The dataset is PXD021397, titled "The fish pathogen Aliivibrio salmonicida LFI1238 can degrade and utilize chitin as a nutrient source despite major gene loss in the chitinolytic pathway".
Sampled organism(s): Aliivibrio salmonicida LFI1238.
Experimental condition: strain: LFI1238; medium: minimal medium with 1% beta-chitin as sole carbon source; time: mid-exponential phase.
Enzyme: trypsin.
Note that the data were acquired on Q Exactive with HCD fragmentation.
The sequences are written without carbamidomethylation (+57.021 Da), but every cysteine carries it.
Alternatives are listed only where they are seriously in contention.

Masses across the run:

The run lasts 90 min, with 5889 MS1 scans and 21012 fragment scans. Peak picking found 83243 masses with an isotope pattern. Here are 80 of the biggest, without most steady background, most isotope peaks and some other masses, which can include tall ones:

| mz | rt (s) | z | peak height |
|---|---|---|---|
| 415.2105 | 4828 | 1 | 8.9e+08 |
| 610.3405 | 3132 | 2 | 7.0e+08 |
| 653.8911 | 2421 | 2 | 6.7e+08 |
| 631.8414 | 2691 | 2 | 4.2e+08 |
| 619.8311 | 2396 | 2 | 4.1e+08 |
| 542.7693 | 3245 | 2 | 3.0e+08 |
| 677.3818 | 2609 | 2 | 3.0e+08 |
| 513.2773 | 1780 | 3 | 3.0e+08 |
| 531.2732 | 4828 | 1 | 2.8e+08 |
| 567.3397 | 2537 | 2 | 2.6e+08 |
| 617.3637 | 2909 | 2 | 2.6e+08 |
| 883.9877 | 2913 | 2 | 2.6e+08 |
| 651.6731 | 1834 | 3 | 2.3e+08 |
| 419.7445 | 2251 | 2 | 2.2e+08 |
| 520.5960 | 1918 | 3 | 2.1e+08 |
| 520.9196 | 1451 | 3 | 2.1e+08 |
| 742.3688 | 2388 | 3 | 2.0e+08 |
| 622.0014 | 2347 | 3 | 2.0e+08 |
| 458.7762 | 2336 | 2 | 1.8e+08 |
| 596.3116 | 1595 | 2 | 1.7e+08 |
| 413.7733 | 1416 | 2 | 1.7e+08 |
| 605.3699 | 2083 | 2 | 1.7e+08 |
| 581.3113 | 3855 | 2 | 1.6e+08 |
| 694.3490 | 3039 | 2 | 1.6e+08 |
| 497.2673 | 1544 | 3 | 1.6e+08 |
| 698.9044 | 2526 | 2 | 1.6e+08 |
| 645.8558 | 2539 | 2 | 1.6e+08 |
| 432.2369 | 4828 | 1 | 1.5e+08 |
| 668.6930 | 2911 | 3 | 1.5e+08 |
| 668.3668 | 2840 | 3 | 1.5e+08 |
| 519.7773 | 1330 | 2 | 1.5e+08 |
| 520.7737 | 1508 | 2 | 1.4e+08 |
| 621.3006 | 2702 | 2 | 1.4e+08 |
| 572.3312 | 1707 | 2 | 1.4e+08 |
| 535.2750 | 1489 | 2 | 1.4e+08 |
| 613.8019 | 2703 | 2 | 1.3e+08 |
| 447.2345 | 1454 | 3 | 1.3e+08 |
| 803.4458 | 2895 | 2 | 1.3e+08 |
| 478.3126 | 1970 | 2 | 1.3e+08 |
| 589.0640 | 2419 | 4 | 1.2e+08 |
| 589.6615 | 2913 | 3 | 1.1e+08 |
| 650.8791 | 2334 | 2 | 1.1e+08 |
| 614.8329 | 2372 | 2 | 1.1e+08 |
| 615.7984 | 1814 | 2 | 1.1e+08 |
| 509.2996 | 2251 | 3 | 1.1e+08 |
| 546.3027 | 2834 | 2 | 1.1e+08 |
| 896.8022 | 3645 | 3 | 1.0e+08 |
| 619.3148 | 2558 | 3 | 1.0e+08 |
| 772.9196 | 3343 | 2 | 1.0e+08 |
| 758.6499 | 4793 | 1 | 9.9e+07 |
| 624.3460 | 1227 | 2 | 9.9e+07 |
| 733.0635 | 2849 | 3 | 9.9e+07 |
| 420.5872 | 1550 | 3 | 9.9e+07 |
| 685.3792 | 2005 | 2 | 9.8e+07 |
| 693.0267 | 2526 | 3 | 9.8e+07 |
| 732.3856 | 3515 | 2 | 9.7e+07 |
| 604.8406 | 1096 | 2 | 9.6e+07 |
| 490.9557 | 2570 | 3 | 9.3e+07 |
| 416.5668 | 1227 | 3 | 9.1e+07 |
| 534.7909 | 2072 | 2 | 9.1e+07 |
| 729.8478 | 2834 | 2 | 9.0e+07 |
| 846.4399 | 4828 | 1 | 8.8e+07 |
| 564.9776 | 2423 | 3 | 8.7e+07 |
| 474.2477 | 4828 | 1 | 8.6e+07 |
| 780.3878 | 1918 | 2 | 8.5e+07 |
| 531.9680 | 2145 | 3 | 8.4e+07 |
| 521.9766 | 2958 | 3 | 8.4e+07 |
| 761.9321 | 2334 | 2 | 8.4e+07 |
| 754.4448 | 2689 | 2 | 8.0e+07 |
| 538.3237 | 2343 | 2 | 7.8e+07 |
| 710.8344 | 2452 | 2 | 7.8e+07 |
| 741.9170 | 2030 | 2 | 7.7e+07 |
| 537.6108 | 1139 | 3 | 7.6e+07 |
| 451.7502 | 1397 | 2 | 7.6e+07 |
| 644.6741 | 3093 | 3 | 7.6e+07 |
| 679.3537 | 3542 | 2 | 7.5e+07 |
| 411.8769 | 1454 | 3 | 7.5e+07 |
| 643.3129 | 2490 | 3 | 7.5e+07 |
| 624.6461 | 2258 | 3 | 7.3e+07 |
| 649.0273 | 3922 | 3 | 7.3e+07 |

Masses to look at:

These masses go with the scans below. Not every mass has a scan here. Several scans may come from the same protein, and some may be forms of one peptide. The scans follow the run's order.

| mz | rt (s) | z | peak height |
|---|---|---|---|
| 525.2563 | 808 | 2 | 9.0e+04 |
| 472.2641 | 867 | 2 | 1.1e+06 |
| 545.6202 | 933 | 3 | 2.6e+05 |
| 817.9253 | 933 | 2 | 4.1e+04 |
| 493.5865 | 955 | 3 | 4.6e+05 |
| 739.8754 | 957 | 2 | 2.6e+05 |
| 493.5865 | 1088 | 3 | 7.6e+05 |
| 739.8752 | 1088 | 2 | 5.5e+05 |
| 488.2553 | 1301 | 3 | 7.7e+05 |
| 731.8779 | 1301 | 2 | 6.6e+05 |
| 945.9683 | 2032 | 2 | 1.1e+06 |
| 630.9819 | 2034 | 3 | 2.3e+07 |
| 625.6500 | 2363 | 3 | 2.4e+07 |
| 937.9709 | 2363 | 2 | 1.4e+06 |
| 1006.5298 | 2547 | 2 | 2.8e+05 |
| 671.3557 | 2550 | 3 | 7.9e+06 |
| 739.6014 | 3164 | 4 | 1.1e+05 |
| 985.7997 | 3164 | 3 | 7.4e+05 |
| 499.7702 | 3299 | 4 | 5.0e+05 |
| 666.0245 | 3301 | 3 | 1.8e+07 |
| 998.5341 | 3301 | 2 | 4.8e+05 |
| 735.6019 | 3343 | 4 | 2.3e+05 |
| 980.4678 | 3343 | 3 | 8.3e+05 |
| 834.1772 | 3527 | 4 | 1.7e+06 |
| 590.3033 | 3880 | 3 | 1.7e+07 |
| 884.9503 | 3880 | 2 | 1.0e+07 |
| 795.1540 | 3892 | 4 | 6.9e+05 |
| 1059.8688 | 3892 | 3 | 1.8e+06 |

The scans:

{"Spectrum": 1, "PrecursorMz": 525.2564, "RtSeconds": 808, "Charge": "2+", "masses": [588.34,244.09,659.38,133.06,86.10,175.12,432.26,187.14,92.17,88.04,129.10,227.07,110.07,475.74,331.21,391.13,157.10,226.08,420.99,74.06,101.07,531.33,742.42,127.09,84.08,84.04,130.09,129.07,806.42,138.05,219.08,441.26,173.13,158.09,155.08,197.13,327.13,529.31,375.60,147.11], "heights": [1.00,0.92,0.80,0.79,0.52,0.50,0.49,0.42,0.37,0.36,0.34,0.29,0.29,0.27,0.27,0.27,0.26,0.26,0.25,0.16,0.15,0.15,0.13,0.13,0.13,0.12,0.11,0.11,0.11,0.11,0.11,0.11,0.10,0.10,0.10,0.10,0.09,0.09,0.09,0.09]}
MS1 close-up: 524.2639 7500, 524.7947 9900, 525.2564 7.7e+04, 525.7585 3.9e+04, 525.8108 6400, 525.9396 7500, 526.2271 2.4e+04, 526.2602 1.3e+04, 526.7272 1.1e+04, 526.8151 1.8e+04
Fragment annotation:
175.12 y1 +R
331.21 y3 +GV
432.26 y4 +T
531.33 y5 +V
588.34 y6 +G
659.38 y7 +A
806.42 y8 +M[Oxidation]
244.09 b2 +DQ
391.13 b3 +M[Oxidation]
158.09 y1-NH3
742.42 y8-CH4SO
226.08 b2-H2O
227.07 b2-NH3
327.13 b3-CH4SO
88.04 a1
129.07 int(AG)
129.10 int(GV-CO)
157.10 int(GV)
219.08 int(M[Oxidation]A)
74.06 imm. T
84.04 imm. Q-NH3
101.07 imm. Q
Call: DQM[Oxidation]AGVTGVR, 99%

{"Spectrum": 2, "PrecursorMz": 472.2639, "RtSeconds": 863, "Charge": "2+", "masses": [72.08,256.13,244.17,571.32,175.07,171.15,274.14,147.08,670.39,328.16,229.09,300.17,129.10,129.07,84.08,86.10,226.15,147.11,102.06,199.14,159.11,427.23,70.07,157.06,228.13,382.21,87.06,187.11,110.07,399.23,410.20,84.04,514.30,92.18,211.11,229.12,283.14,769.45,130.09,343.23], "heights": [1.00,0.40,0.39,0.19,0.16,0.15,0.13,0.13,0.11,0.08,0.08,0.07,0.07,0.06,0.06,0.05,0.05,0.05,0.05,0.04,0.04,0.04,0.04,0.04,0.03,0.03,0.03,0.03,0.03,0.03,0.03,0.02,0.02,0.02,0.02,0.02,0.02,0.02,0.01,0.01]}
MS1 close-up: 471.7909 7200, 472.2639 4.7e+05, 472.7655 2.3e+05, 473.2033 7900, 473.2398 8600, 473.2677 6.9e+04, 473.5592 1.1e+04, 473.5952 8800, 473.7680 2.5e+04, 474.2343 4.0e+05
Fragment annotation:
147.11 y1 +K
244.17 y2 +P
343.23 y3 +V
514.30 y5 +GN
571.32 y6 +G
670.39 y7 +V
769.45 y8 +V
175.07 b2 +SS
274.14 b3 +V
129.10 y1-H2O
130.09 y1-NH3
226.15 y2-H2O
157.06 b2-H2O
256.13 b3-H2O
147.08 a2
159.11 int(SV-CO)
171.15 int(VV-CO)
187.11 int(SV)
199.14 int(VV)
229.09 int(GGN)
328.16 int(VGGN)
70.07 imm. P
72.08 imm. V
84.08 imm. K-NH3
87.06 imm. N
Call: SSVVGGNVPK, 99%

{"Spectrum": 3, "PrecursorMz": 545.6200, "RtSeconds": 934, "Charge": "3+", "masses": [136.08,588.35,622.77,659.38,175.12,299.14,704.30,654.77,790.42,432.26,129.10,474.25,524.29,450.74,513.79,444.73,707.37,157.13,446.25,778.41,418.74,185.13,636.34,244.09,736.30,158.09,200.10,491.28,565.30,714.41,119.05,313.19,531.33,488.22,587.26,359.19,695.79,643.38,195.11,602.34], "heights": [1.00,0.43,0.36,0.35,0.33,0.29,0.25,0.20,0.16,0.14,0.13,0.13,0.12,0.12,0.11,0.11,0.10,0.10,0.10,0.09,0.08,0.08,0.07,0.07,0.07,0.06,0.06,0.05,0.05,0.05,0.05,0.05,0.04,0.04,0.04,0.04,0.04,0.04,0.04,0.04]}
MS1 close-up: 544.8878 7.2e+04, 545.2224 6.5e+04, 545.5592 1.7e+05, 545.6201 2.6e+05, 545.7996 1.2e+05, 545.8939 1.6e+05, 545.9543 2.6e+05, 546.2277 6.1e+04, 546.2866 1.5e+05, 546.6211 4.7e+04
Compared with scan 1, the neutral mass is about 585.34 Da heavier. The peaks in common include that scan's y1, y4, y5, y6 and y7.
Fragment annotation:
175.12 y1 +R
432.26 y4 +TGV
531.33 y5 +V
588.35 y6 +G
659.38 y7 +A
790.42 y8 +M
474.25 b4
602.34 b5 +K
359.19 b6^2+ +D
158.09 y1-NH3
450.74 y9-H2O^2+
446.25 a4
524.29 precursor-CH4SO^3+
Call: RGM[Oxidation]IKDQMAGVTGVR, 99%
Probable second peptide in the scan: IAQAAAAM[Oxidation]LSK [z=2] - b2 185.13, b3 313.19, y5 565.30, y6 636.34, y7 707.37, y8 778.41

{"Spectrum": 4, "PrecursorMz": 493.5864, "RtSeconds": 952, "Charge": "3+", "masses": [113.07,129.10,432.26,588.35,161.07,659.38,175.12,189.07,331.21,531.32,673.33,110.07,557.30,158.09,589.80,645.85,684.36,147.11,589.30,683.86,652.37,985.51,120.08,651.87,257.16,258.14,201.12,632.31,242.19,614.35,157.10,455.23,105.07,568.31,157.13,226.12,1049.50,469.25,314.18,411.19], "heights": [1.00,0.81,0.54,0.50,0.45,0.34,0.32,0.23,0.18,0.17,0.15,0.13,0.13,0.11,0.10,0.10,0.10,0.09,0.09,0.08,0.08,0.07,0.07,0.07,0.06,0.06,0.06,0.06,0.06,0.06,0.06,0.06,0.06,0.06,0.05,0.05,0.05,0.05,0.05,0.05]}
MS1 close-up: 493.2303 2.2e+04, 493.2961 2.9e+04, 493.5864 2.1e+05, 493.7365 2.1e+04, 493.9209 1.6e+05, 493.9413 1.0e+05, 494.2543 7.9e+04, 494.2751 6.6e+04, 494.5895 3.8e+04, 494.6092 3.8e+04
Compared with scan 3, this peptide measures about 156.10 Da lighter. Recurring here: scan 3's y1, y4, y5, y6 and y7.
Fragment annotation:
175.12 y1 +R
331.21 y3 +GV
432.26 y4 +T
531.32 y5 +V
588.35 y6 +G
659.38 y7 +A
1049.50 y10 +DQM[Oxidation]
589.30 y11^2+ +K
645.85 y12^2+ +I
189.07 b2 +GM
673.33 b6
158.09 y1-NH3
257.16 y2-NH3
314.18 y3-NH3
985.51 y10-CH4SO
557.30 y11-CH4SO^2+
161.07 a2
129.10 int(GV-CO)
157.10 int(GV)
201.12 int(VT)
242.19 int(IK)
258.14 int(GVT)
589.80 y11^2+ isotope
Call: GMIKDQM[Oxidation]AGVTGVR, 99%

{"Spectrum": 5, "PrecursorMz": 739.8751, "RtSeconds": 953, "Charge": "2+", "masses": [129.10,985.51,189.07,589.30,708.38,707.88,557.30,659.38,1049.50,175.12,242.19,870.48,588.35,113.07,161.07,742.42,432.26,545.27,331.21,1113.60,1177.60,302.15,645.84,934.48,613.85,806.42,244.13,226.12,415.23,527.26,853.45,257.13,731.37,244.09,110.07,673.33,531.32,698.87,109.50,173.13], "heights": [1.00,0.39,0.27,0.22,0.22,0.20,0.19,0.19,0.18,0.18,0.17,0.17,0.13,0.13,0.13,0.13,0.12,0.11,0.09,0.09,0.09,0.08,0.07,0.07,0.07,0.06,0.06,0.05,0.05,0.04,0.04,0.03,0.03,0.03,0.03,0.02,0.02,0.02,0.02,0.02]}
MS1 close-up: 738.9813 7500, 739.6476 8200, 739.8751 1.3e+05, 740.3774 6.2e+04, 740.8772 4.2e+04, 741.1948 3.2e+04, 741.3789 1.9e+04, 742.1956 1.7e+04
The same neutral mass as scan 4, in a different charge state and at about the same time. Recurring here: that scan's y3, y4, y5, y6, y7, y10, y11^2+ and y12^2+.
Fragment annotation:
175.12 y1 +R
331.21 y3 +GV
432.26 y4 +T
531.32 y5 +V
588.35 y6 +G
659.38 y7 +A
806.42 y8 +M[Oxidation]
934.48 y9 +Q
1049.50 y10 +D
1177.60 y11 +K
589.30 y11^2+
645.84 y12^2+ +I
189.07 b2 +GM
302.15 b3 +I
545.27 b5 +KD
673.33 b6 +Q
415.23 y4-NH3
742.42 y8-CH4SO
870.48 y9-CH4SO
985.51 y10-CH4SO
1113.60 y11-CH4SO
557.30 y11-CH4SO^2+
613.85 y12-CH4SO^2+
527.26 b5-H2O
161.07 a2
707.88 precursor-CH4SO^2+
731.37 precursor-NH3^2+
242.19 int(IK)
244.09 int(DQ)
244.13 int(KD)
708.38 precursor-CH4SO^2+ isotope
Call: GMIKDQM[Oxidation]AGVTGVR, 99%

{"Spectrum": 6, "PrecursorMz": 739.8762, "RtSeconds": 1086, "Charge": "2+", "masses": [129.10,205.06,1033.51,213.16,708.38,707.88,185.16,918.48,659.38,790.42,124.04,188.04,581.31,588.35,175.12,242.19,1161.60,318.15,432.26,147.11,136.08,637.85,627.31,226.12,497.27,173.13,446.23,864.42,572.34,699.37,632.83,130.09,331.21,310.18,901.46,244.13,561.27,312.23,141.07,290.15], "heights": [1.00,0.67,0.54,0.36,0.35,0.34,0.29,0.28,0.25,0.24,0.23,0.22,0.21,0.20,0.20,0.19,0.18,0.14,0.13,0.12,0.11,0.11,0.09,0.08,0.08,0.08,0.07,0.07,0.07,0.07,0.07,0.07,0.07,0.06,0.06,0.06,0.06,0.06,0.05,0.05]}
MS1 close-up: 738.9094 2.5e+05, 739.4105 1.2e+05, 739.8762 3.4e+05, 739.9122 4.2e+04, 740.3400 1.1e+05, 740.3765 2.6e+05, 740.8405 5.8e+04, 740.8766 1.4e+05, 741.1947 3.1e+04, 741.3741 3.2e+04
The same neutral mass as scan 4, in a different charge state, but 2 min later. A modification may sit on another residue here, which would move the fragments between the two sites. Recurring here: that scan's y1, y3, y4, y6 and y7.
Fragment annotation:
175.12 y1 +R
331.21 y3 +GV
432.26 y4 +T
588.35 y6 +GV
659.38 y7 +A
790.42 y8 +M
918.48 y9 +Q
1033.51 y10 +D
1161.60 y11 +K
581.31 y11^2+
637.85 y12^2+ +I
205.06 b2 +GM[Oxidation]
318.15 b3 +I
561.27 b5 +KD
901.46 y9-NH3
141.07 b2-CH4SO
497.27 b5-CH4SO
290.15 a3
707.88 precursor-CH4SO^2+
242.19 int(IK)
244.13 int(KD)
708.38 precursor-CH4SO^2+ isotope
Call: GM[Oxidation]IKDQMAGVTGVR, 99%

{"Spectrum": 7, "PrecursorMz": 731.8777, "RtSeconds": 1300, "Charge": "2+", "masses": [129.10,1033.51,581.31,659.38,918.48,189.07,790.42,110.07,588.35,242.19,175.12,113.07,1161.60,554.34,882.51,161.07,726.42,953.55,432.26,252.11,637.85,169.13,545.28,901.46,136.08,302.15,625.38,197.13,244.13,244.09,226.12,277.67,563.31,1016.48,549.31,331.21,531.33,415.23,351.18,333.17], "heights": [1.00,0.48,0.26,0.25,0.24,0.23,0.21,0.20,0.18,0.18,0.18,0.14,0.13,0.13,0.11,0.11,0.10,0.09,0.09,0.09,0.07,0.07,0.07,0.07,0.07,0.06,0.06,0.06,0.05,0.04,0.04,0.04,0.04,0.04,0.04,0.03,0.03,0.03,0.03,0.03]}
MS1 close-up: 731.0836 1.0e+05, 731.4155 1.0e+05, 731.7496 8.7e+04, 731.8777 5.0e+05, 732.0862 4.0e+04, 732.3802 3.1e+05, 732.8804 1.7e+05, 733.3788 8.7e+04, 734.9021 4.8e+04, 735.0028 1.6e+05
Compared with scan 5, the neutral mass is about 15.99 Da lighter. Recurring here: scan 5's b3, b5, y1, y3, y4, y5, y6 and y7. Shifted by that mass, divided by the ion's charge: scan 5's y8 to 790.42, y9 to 918.48, y10 to 1033.51, y11 to 1161.60, y11^2+ to 581.31.
Fragment annotation:
175.12 y1 +R
331.21 y3 +GV
432.26 y4 +T
531.33 y5 +V
588.35 y6 +G
659.38 y7 +A
790.42 y8 +M
918.48 y9 +Q
1033.51 y10 +D
1161.60 y11 +K
581.31 y11^2+
637.85 y12^2+ +I
189.07 b2 +GM
302.15 b3 +I
545.28 b5 +KD
415.23 y4-NH3
901.46 y9-NH3
1016.48 y10-NH3
161.07 a2
242.19 int(IK)
244.09 int(DQ)
244.13 int(KD)
Call: GMIKDQMAGVTGVR, 99%

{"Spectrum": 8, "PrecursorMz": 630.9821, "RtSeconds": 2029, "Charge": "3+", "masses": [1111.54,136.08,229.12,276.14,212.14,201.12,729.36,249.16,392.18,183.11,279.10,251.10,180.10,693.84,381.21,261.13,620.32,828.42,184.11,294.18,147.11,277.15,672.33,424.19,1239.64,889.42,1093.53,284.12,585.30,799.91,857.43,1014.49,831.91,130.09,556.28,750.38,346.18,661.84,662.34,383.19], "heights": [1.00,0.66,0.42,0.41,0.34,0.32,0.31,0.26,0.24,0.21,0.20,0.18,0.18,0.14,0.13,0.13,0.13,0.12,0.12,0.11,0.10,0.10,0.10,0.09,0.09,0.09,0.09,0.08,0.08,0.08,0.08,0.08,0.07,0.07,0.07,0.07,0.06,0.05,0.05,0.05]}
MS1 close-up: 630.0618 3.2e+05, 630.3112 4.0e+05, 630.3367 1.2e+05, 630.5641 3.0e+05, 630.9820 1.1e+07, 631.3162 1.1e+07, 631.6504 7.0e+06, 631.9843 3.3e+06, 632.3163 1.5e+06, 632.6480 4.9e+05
Fragment annotation:
147.11 y1 +K
294.18 y2 +F
381.21 y3 +S
585.30 y5 +GF
672.33 y6 +S
729.36 y7 +G
828.42 y8 +V
1014.49 y10 +GE
1111.54 y11 +P
556.28 y11^2+
1239.64 y12 +K
620.32 y12^2+
693.84 y13^2+ +M[Oxidation]
750.38 y14^2+ +I
831.91 y15^2+ +Y
889.42 y16^2+ +D
229.12 b2 +ID
392.18 b3 +Y
130.09 y1-NH3
277.15 y2-NH3
1093.53 y11-H2O
661.84 y13-CH4SO^2+
799.91 y15-CH4SO^2+
857.43 y16-CH4SO^2+
201.12 a2
251.10 int(DY-CO)
261.13 int(IM[Oxidation])
276.14 int(M[Oxidation]K)
279.10 int(DY)
284.12 int(PGE)
383.19 int(PGEV)
424.19 int(YIM[Oxidation])
136.08 imm. Y
662.34 y13-CH4SO^2+ isotope
Call: IDYIM[Oxidation]KPGEVGSGFSFK, 99%

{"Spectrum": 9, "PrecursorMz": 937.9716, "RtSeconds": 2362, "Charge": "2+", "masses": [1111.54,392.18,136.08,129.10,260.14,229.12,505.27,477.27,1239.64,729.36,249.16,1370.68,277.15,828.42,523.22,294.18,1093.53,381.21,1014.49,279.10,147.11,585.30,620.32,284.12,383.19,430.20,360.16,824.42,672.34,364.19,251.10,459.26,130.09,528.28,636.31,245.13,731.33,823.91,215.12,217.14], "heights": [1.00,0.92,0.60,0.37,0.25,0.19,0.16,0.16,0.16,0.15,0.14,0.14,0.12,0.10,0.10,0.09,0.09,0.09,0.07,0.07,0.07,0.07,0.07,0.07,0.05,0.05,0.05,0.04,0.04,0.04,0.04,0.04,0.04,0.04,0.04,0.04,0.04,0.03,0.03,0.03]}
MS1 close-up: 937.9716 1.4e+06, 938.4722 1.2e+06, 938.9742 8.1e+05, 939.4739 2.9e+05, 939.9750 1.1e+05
Compared with scan 8, the neutral mass is about 16.00 Da lighter. Recurring here: that scan's y5, y6, y7, y8, y10, y11, y12 and y12^2+. Shifted by that mass, divided by the ion's charge: scan 8's y15^2+ to 823.91.
Fragment annotation:
147.11 y1 +K
294.18 y2 +F
381.21 y3 +S
528.28 y4 +F
585.30 y5 +G
672.34 y6 +S
729.36 y7 +G
828.42 y8 +V
1014.49 y10 +GE
1111.54 y11 +P
1239.64 y12 +K
620.32 y12^2+
1370.68 y13 +M
823.91 y15^2+ +YI
229.12 b2 +ID
392.18 b3 +Y
505.27 b4 +I
636.31 b5 +M
129.10 y1-H2O
130.09 y1-NH3
277.15 y2-NH3
1093.53 y11-H2O
364.19 a3
477.27 a4
217.14 int(IM-CO)
245.13 int(IM)
251.10 int(DY-CO)
260.14 int(MK)
279.10 int(DY)
284.12 int(PGE)
383.19 int(PGEV)
523.22 int(DYIM)
136.08 imm. Y
824.42 y15^2+ isotope
Call: IDYIMKPGEVGSGFSFK, 99%

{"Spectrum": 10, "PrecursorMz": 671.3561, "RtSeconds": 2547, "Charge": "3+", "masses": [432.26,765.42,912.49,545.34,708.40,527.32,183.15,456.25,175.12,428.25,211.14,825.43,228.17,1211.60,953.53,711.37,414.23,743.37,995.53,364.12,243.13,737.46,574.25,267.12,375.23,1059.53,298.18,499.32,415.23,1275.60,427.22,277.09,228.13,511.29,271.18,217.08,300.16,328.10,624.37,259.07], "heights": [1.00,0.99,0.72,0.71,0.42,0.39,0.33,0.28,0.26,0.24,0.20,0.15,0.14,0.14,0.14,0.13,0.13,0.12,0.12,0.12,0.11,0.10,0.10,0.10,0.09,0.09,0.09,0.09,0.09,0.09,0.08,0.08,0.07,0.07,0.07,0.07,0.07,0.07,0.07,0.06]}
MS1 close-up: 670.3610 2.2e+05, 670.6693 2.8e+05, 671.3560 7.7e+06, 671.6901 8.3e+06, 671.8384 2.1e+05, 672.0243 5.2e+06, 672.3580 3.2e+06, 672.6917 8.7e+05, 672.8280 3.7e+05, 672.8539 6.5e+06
Fragment annotation:
175.12 y1 +R
375.23 y3 +SL
432.26 y4 +G
545.34 y5 +I
708.40 y6 +Y
765.42 y7 +G
912.49 y8 +F
1059.53 y9 +M[Oxidation]
1275.60 y11 +SE
743.37 y13^2+ +PL
228.17 b2 +VK
414.23 b4 +AD
527.32 b5 +I
624.37 b6 +P
737.46 b7 +L
953.53 b9 +SE
271.18 y2-NH3
415.23 y4-NH3
995.53 y9-CH4SO
1211.60 y11-CH4SO
711.37 y13-CH4SO^2+
211.14 b2-NH3
499.32 a5
217.08 int(SE)
259.07 int(EM[Oxidation]-H2O)
277.09 int(EM[Oxidation])
298.18 int(PLS)
300.16 int(ADI)
364.12 int(SEM[Oxidation])
427.22 int(PLSE)
428.25 int(KADI)
574.25 int(PLSEM[Oxidation])
Call: VKADIPLSEM[Oxidation]FGYIGSLR, 99%

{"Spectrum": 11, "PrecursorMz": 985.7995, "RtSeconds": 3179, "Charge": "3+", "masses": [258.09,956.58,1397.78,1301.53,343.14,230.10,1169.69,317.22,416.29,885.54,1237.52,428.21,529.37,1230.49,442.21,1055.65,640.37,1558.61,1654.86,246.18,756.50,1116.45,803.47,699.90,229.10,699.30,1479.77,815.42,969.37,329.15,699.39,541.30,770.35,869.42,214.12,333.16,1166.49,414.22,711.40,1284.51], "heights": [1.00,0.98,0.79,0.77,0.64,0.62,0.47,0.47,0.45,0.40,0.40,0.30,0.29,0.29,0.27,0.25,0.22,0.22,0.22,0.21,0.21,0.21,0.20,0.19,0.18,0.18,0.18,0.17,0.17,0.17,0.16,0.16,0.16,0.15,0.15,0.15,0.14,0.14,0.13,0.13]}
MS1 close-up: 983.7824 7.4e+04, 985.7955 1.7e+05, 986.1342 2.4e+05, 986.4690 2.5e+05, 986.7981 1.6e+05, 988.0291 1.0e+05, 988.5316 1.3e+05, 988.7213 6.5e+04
Fragment annotation:
246.18 y2 +VK
317.22 y3 +A
416.29 y4 +V
529.37 y5 +I
756.50 y7 +QV
885.54 y8 +E
956.58 y9 +A
1055.65 y10 +V
1169.69 y11 +N
1397.78 y13 +PM
699.39 y13^2+
1654.86 y15 +PC
333.16 b3 +GQF
1230.49 b10
1301.53 b11 +A
1558.61 b13 +PC
1166.49 b10-CH4SO
1237.52 b11-CH4SO
1284.51 b11-NH3
214.12 int(NV)
229.10 int(PM)
230.10 int(PC-CO)
258.09 int(PC)
329.15 int(AEQ)
343.14 int(PMN)
428.21 int(VAEQ)
442.21 int(PMNV)
699.30 int(PCPMNV)
699.90 y13^2+ isotope
Call: GQFSM[Oxidation]EFSHYAPCPMNVAEQVIVAVK, 99%

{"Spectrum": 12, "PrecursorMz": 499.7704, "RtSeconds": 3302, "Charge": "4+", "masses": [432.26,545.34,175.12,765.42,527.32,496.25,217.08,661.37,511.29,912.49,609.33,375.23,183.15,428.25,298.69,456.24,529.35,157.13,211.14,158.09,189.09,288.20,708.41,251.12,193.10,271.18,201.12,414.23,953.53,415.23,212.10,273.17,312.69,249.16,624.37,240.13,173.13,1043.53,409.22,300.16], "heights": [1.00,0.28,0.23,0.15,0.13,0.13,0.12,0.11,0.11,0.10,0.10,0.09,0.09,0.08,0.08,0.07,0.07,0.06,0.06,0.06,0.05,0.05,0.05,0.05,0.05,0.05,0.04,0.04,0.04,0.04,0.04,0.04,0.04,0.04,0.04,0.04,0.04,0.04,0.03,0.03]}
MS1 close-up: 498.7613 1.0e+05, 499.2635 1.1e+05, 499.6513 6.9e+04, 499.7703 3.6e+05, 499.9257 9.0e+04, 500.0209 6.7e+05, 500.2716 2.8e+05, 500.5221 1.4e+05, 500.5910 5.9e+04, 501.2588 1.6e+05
Relative to scan 10, this peptide measures about 15.99 Da lighter. Shared peaks include that scan's b9, y1, y3, y4, y5, y6, y7 and y8. Moved by the same mass: scan 10's y9 to 1043.53.
Fragment annotation:
175.12 y1 +R
288.20 y2 +L
375.23 y3 +S
432.26 y4 +G
545.34 y5 +I
273.17 y5^2+
708.41 y6 +Y
765.42 y7 +G
912.49 y8 +F
1043.53 y9 +M
414.23 b4
527.32 b5 +I
624.37 b6 +P
312.69 b6^2+
953.53 b9 +LSE
158.09 y1-NH3
271.18 y2-NH3
415.23 y4-NH3
211.14 b2-NH3
173.13 int(LS-CO)
189.09 int(SE-CO)
201.12 int(LS)
217.08 int(SE)
428.25 int(KADI)
Call: VKADIPLSEMFGYIGSLR, 99%
Probable second peptide in the scan: LADFEEALLSYAR [z=3] - b3 300.16, y3 409.22, y4 496.25, y5 609.33

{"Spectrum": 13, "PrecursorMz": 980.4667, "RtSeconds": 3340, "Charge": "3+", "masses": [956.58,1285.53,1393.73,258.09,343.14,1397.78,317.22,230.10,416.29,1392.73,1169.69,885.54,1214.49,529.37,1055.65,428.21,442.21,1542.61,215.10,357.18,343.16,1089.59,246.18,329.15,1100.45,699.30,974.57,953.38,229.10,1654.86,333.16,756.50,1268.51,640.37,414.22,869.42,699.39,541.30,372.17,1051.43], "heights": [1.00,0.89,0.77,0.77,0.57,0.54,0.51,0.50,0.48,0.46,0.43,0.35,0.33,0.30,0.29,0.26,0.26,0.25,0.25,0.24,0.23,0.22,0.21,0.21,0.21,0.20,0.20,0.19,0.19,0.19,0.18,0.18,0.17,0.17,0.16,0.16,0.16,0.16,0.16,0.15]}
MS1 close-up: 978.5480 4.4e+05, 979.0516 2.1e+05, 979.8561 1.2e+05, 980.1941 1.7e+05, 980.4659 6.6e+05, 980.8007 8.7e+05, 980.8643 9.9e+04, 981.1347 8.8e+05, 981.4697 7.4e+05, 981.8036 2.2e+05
Compared with scan 11, the neutral mass is about 16.00 Da lighter. Shared peaks include scan 11's y7, y8, y9, y10, y11, y13, y13^2+ and y15. Shifted by that mass: scan 11's b10 to 1214.49, b11 to 1285.53, b13 to 1542.61.
Fragment annotation:
246.18 y2 +VK
317.22 y3 +A
416.29 y4 +V
529.37 y5 +I
756.50 y7 +QV
885.54 y8 +E
956.58 y9 +A
1055.65 y10 +V
1169.69 y11 +N
1397.78 y13 +PM
699.39 y13^2+
1654.86 y15 +PC
333.16 b3 +GQF
1051.43 b9
1214.49 b10 +Y
1285.53 b11 +A
1542.61 b13 +PC
1268.51 b11-NH3
229.10 int(PM)
230.10 int(PC-CO)
258.09 int(PC)
329.15 int(AEQ)
343.14 int(PMN)
357.18 int(EQV)
372.17 int(FSH)
428.21 int(VAEQ)
442.21 int(PMNV)
699.30 int(PCPMNV)
Call: GQFSMEFSHYAPCPMNVAEQVIVAVK, 99%

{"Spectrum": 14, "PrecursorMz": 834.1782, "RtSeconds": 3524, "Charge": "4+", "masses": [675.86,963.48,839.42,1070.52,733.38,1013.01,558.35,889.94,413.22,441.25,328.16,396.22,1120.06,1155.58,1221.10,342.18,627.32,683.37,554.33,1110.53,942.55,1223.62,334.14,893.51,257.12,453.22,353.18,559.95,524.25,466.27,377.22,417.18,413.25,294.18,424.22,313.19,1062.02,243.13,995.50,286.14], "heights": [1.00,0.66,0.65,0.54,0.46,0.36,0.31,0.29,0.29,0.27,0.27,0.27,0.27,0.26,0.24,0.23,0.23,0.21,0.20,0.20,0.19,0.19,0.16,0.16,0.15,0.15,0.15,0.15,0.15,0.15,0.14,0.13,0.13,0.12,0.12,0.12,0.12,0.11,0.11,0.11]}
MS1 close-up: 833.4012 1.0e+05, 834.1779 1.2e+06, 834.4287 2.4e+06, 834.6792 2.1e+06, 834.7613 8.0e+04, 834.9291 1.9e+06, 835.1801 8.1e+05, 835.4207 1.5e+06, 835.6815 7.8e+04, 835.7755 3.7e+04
Fragment annotation:
558.35 y4
942.55 y8
675.86 y12^2+
733.38 y13^2+ +D
839.42 y15^2+ +PD
559.95 y15^3+
889.94 y16^2+ +T
963.48 y17^2+ +F
1013.01 y18^2+ +V
1070.52 y19^2+ +D
1120.06 y20^2+ +V
1155.58 y21^2+ +A
1221.10 y22^2+ +M
328.16 b4
441.25 b5 +L
554.33 b6 +L
683.37 b7 +E
893.51 b9 +PI
1062.02 y19-NH3^2+
424.22 b5-NH3
413.25 a5
243.13 int(LE)
257.12 int(GAQ)
286.14 int(AVD)
313.19 int(AQL)
342.18 int(PIM)
413.22 int(PIMA)
417.18 int(MAVD)
627.32 int(PIMAVD)
Call: AGAQLLEPIMAVDVFTPDDHVGDVIGDLNRR, 99%

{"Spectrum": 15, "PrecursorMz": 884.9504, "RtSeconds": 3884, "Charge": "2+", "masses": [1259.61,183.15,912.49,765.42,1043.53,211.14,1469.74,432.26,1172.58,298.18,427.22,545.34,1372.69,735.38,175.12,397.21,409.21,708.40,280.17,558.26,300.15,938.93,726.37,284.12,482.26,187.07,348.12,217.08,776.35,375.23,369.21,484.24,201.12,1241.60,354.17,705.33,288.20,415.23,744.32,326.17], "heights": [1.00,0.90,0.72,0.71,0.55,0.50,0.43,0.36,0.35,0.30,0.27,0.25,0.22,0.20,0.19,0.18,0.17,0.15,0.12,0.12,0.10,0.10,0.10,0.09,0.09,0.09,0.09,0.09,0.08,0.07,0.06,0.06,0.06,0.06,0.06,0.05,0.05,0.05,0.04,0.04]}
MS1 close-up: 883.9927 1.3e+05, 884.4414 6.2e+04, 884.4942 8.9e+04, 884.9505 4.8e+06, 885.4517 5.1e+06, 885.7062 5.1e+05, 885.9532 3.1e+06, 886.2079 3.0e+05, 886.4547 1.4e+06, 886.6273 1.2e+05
Against scan 12, the neutral mass is about 227.17 Da lighter. Recurring here: scan 12's y2, y3, y4, y5, y6, y7, y8 and y9. Shifted by that mass: scan 12's b4 to 187.07 (b2 here), b5 to 300.15 (b3 here), b6 to 397.21 (b4 here), b9 to 726.37 (b7 here).
Fragment annotation:
175.12 y1 +R
288.20 y2 +L
375.23 y3 +S
432.26 y4 +G
545.34 y5 +I
708.40 y6 +Y
765.42 y7 +G
912.49 y8 +F
1043.53 y9 +M
1172.58 y10 +E
1259.61 y11 +S
1372.69 y12 +L
1469.74 y13 +P
735.38 y13^2+
187.07 b2 +AD
300.15 b3 +I
397.21 b4 +P
726.37 b7 +LSE
415.23 y4-NH3
1241.60 y11-H2O
369.21 a4
183.15 int(IP-CO)
201.12 int(LS)
211.14 int(IP)
217.08 int(SE)
280.17 int(PLS-H2O)
298.18 int(PLS)
326.17 int(DIP)
348.12 int(SEM)
427.22 int(PLSE)
558.26 int(PLSEM)
705.33 int(PLSEMF)
Call: ADIPLSEMFGYIGSLR, 99%

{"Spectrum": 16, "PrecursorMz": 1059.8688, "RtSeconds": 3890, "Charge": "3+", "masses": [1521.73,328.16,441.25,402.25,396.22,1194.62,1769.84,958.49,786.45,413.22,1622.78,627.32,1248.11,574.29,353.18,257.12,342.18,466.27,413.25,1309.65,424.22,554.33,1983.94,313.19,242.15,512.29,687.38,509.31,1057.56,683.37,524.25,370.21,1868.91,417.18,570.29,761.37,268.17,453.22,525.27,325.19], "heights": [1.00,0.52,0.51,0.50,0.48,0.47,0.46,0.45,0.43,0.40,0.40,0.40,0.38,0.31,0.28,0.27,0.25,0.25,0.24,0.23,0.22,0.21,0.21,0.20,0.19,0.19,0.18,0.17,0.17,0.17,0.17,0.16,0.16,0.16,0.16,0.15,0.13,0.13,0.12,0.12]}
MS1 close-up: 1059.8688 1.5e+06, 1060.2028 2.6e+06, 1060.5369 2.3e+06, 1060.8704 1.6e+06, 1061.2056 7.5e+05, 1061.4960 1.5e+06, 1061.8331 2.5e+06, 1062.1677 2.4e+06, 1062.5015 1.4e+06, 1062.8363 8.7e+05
Against scan 14, this peptide measures about 156.10 Da lighter. The peaks in common include that scan's b4, b5, b6 and b7. Shifted by that mass, divided by the ion's charge: scan 14's y4 to 402.25 (y3 here), y8 to 786.45 (y7 here), y15^2+ to 761.37 (y14^2+ here).
Fragment annotation:
402.25 y3 +LNR
574.29 y5 +GD
687.38 y6 +I
786.45 y7 +V
958.49 y9 +GD
1057.56 y10 +V
1194.62 y11 +H
1309.65 y12 +D
1521.73 y14 +PD
761.37 y14^2+
1622.78 y15 +T
1769.84 y16 +F
1248.11 y23^2+
328.16 b4
441.25 b5 +L
554.33 b6 +L
683.37 b7 +E
424.22 b5-NH3
413.25 a5
242.15 int(QL)
257.12 int(GAQ)
313.19 int(AQL)
342.18 int(PIM)
370.21 int(GAQL)
413.22 int(PIMA)
417.18 int(MAVD)
512.29 int(PIMAV)
627.32 int(PIMAVD)
Call: AGAQLLEPIMAVDVFTPDDHVGDVIGDLNR, 99%

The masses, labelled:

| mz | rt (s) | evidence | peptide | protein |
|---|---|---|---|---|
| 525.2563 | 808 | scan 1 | DQM[Oxidation]AGVTGVR | fusA |
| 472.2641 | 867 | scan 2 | SSVVGGNVPK | fusA |
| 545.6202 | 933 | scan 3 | RGM[Oxidation]IKDQMAGVTGVR | fusA |
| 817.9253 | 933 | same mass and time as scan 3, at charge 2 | RGM[Oxidation]IKDQMAGVTGVR | fusA |
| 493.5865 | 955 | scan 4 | GMIKDQM[Oxidation]AGVTGVR | fusA |
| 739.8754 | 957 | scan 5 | GMIKDQM[Oxidation]AGVTGVR | fusA |
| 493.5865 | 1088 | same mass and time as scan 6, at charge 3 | GM[Oxidation]IKDQMAGVTGVR | fusA |
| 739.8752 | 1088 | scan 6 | GM[Oxidation]IKDQMAGVTGVR | fusA |
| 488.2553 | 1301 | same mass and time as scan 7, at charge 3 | GMIKDQMAGVTGVR | fusA |
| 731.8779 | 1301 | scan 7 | GMIKDQMAGVTGVR | fusA |
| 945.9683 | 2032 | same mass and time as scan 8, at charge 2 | IDYIM[Oxidation]KPGEVGSGFSFK | fusA |
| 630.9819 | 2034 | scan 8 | IDYIM[Oxidation]KPGEVGSGFSFK | fusA |
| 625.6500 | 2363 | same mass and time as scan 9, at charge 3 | IDYIMKPGEVGSGFSFK | fusA |
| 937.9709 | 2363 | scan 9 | IDYIMKPGEVGSGFSFK | fusA |
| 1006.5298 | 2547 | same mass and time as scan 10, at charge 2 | VKADIPLSEM[Oxidation]FGYIGSLR | fusA |
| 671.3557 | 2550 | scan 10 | VKADIPLSEM[Oxidation]FGYIGSLR | fusA |
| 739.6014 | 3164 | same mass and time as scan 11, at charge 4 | GQFSM[Oxidation]EFSHYAPCPMNVAEQVIVAVK | fusA |
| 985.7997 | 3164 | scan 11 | GQFSM[Oxidation]EFSHYAPCPMNVAEQVIVAVK | fusA |
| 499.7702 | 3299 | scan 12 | VKADIPLSEMFGYIGSLR | fusA |
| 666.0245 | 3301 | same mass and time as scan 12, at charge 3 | VKADIPLSEMFGYIGSLR | fusA |
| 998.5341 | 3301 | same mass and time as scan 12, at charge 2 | VKADIPLSEMFGYIGSLR | fusA |
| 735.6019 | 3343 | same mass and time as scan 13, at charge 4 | GQFSMEFSHYAPCPMNVAEQVIVAVK | fusA |
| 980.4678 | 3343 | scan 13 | GQFSMEFSHYAPCPMNVAEQVIVAVK | fusA |
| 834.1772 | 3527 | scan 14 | AGAQLLEPIMAVDVFTPDDHVGDVIGDLNRR | fusA |
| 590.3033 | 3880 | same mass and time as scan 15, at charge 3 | ADIPLSEMFGYIGSLR | fusA |
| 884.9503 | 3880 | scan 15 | ADIPLSEMFGYIGSLR | fusA |
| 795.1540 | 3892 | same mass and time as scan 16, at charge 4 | AGAQLLEPIMAVDVFTPDDHVGDVIGDLNR | fusA |
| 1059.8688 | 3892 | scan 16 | AGAQLLEPIMAVDVFTPDDHVGDVIGDLNR | fusA |

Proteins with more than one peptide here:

- Scans 1, 2, 3, 4, 5, 6, 7, 8, 9, 10, 11, 12, 13, 14, 15 and 16: 10 peptides of Elongation factor G (fusA, B6ENH1). These scans cover residues 506-532, 593-656 and 663-688 of its 694 residues.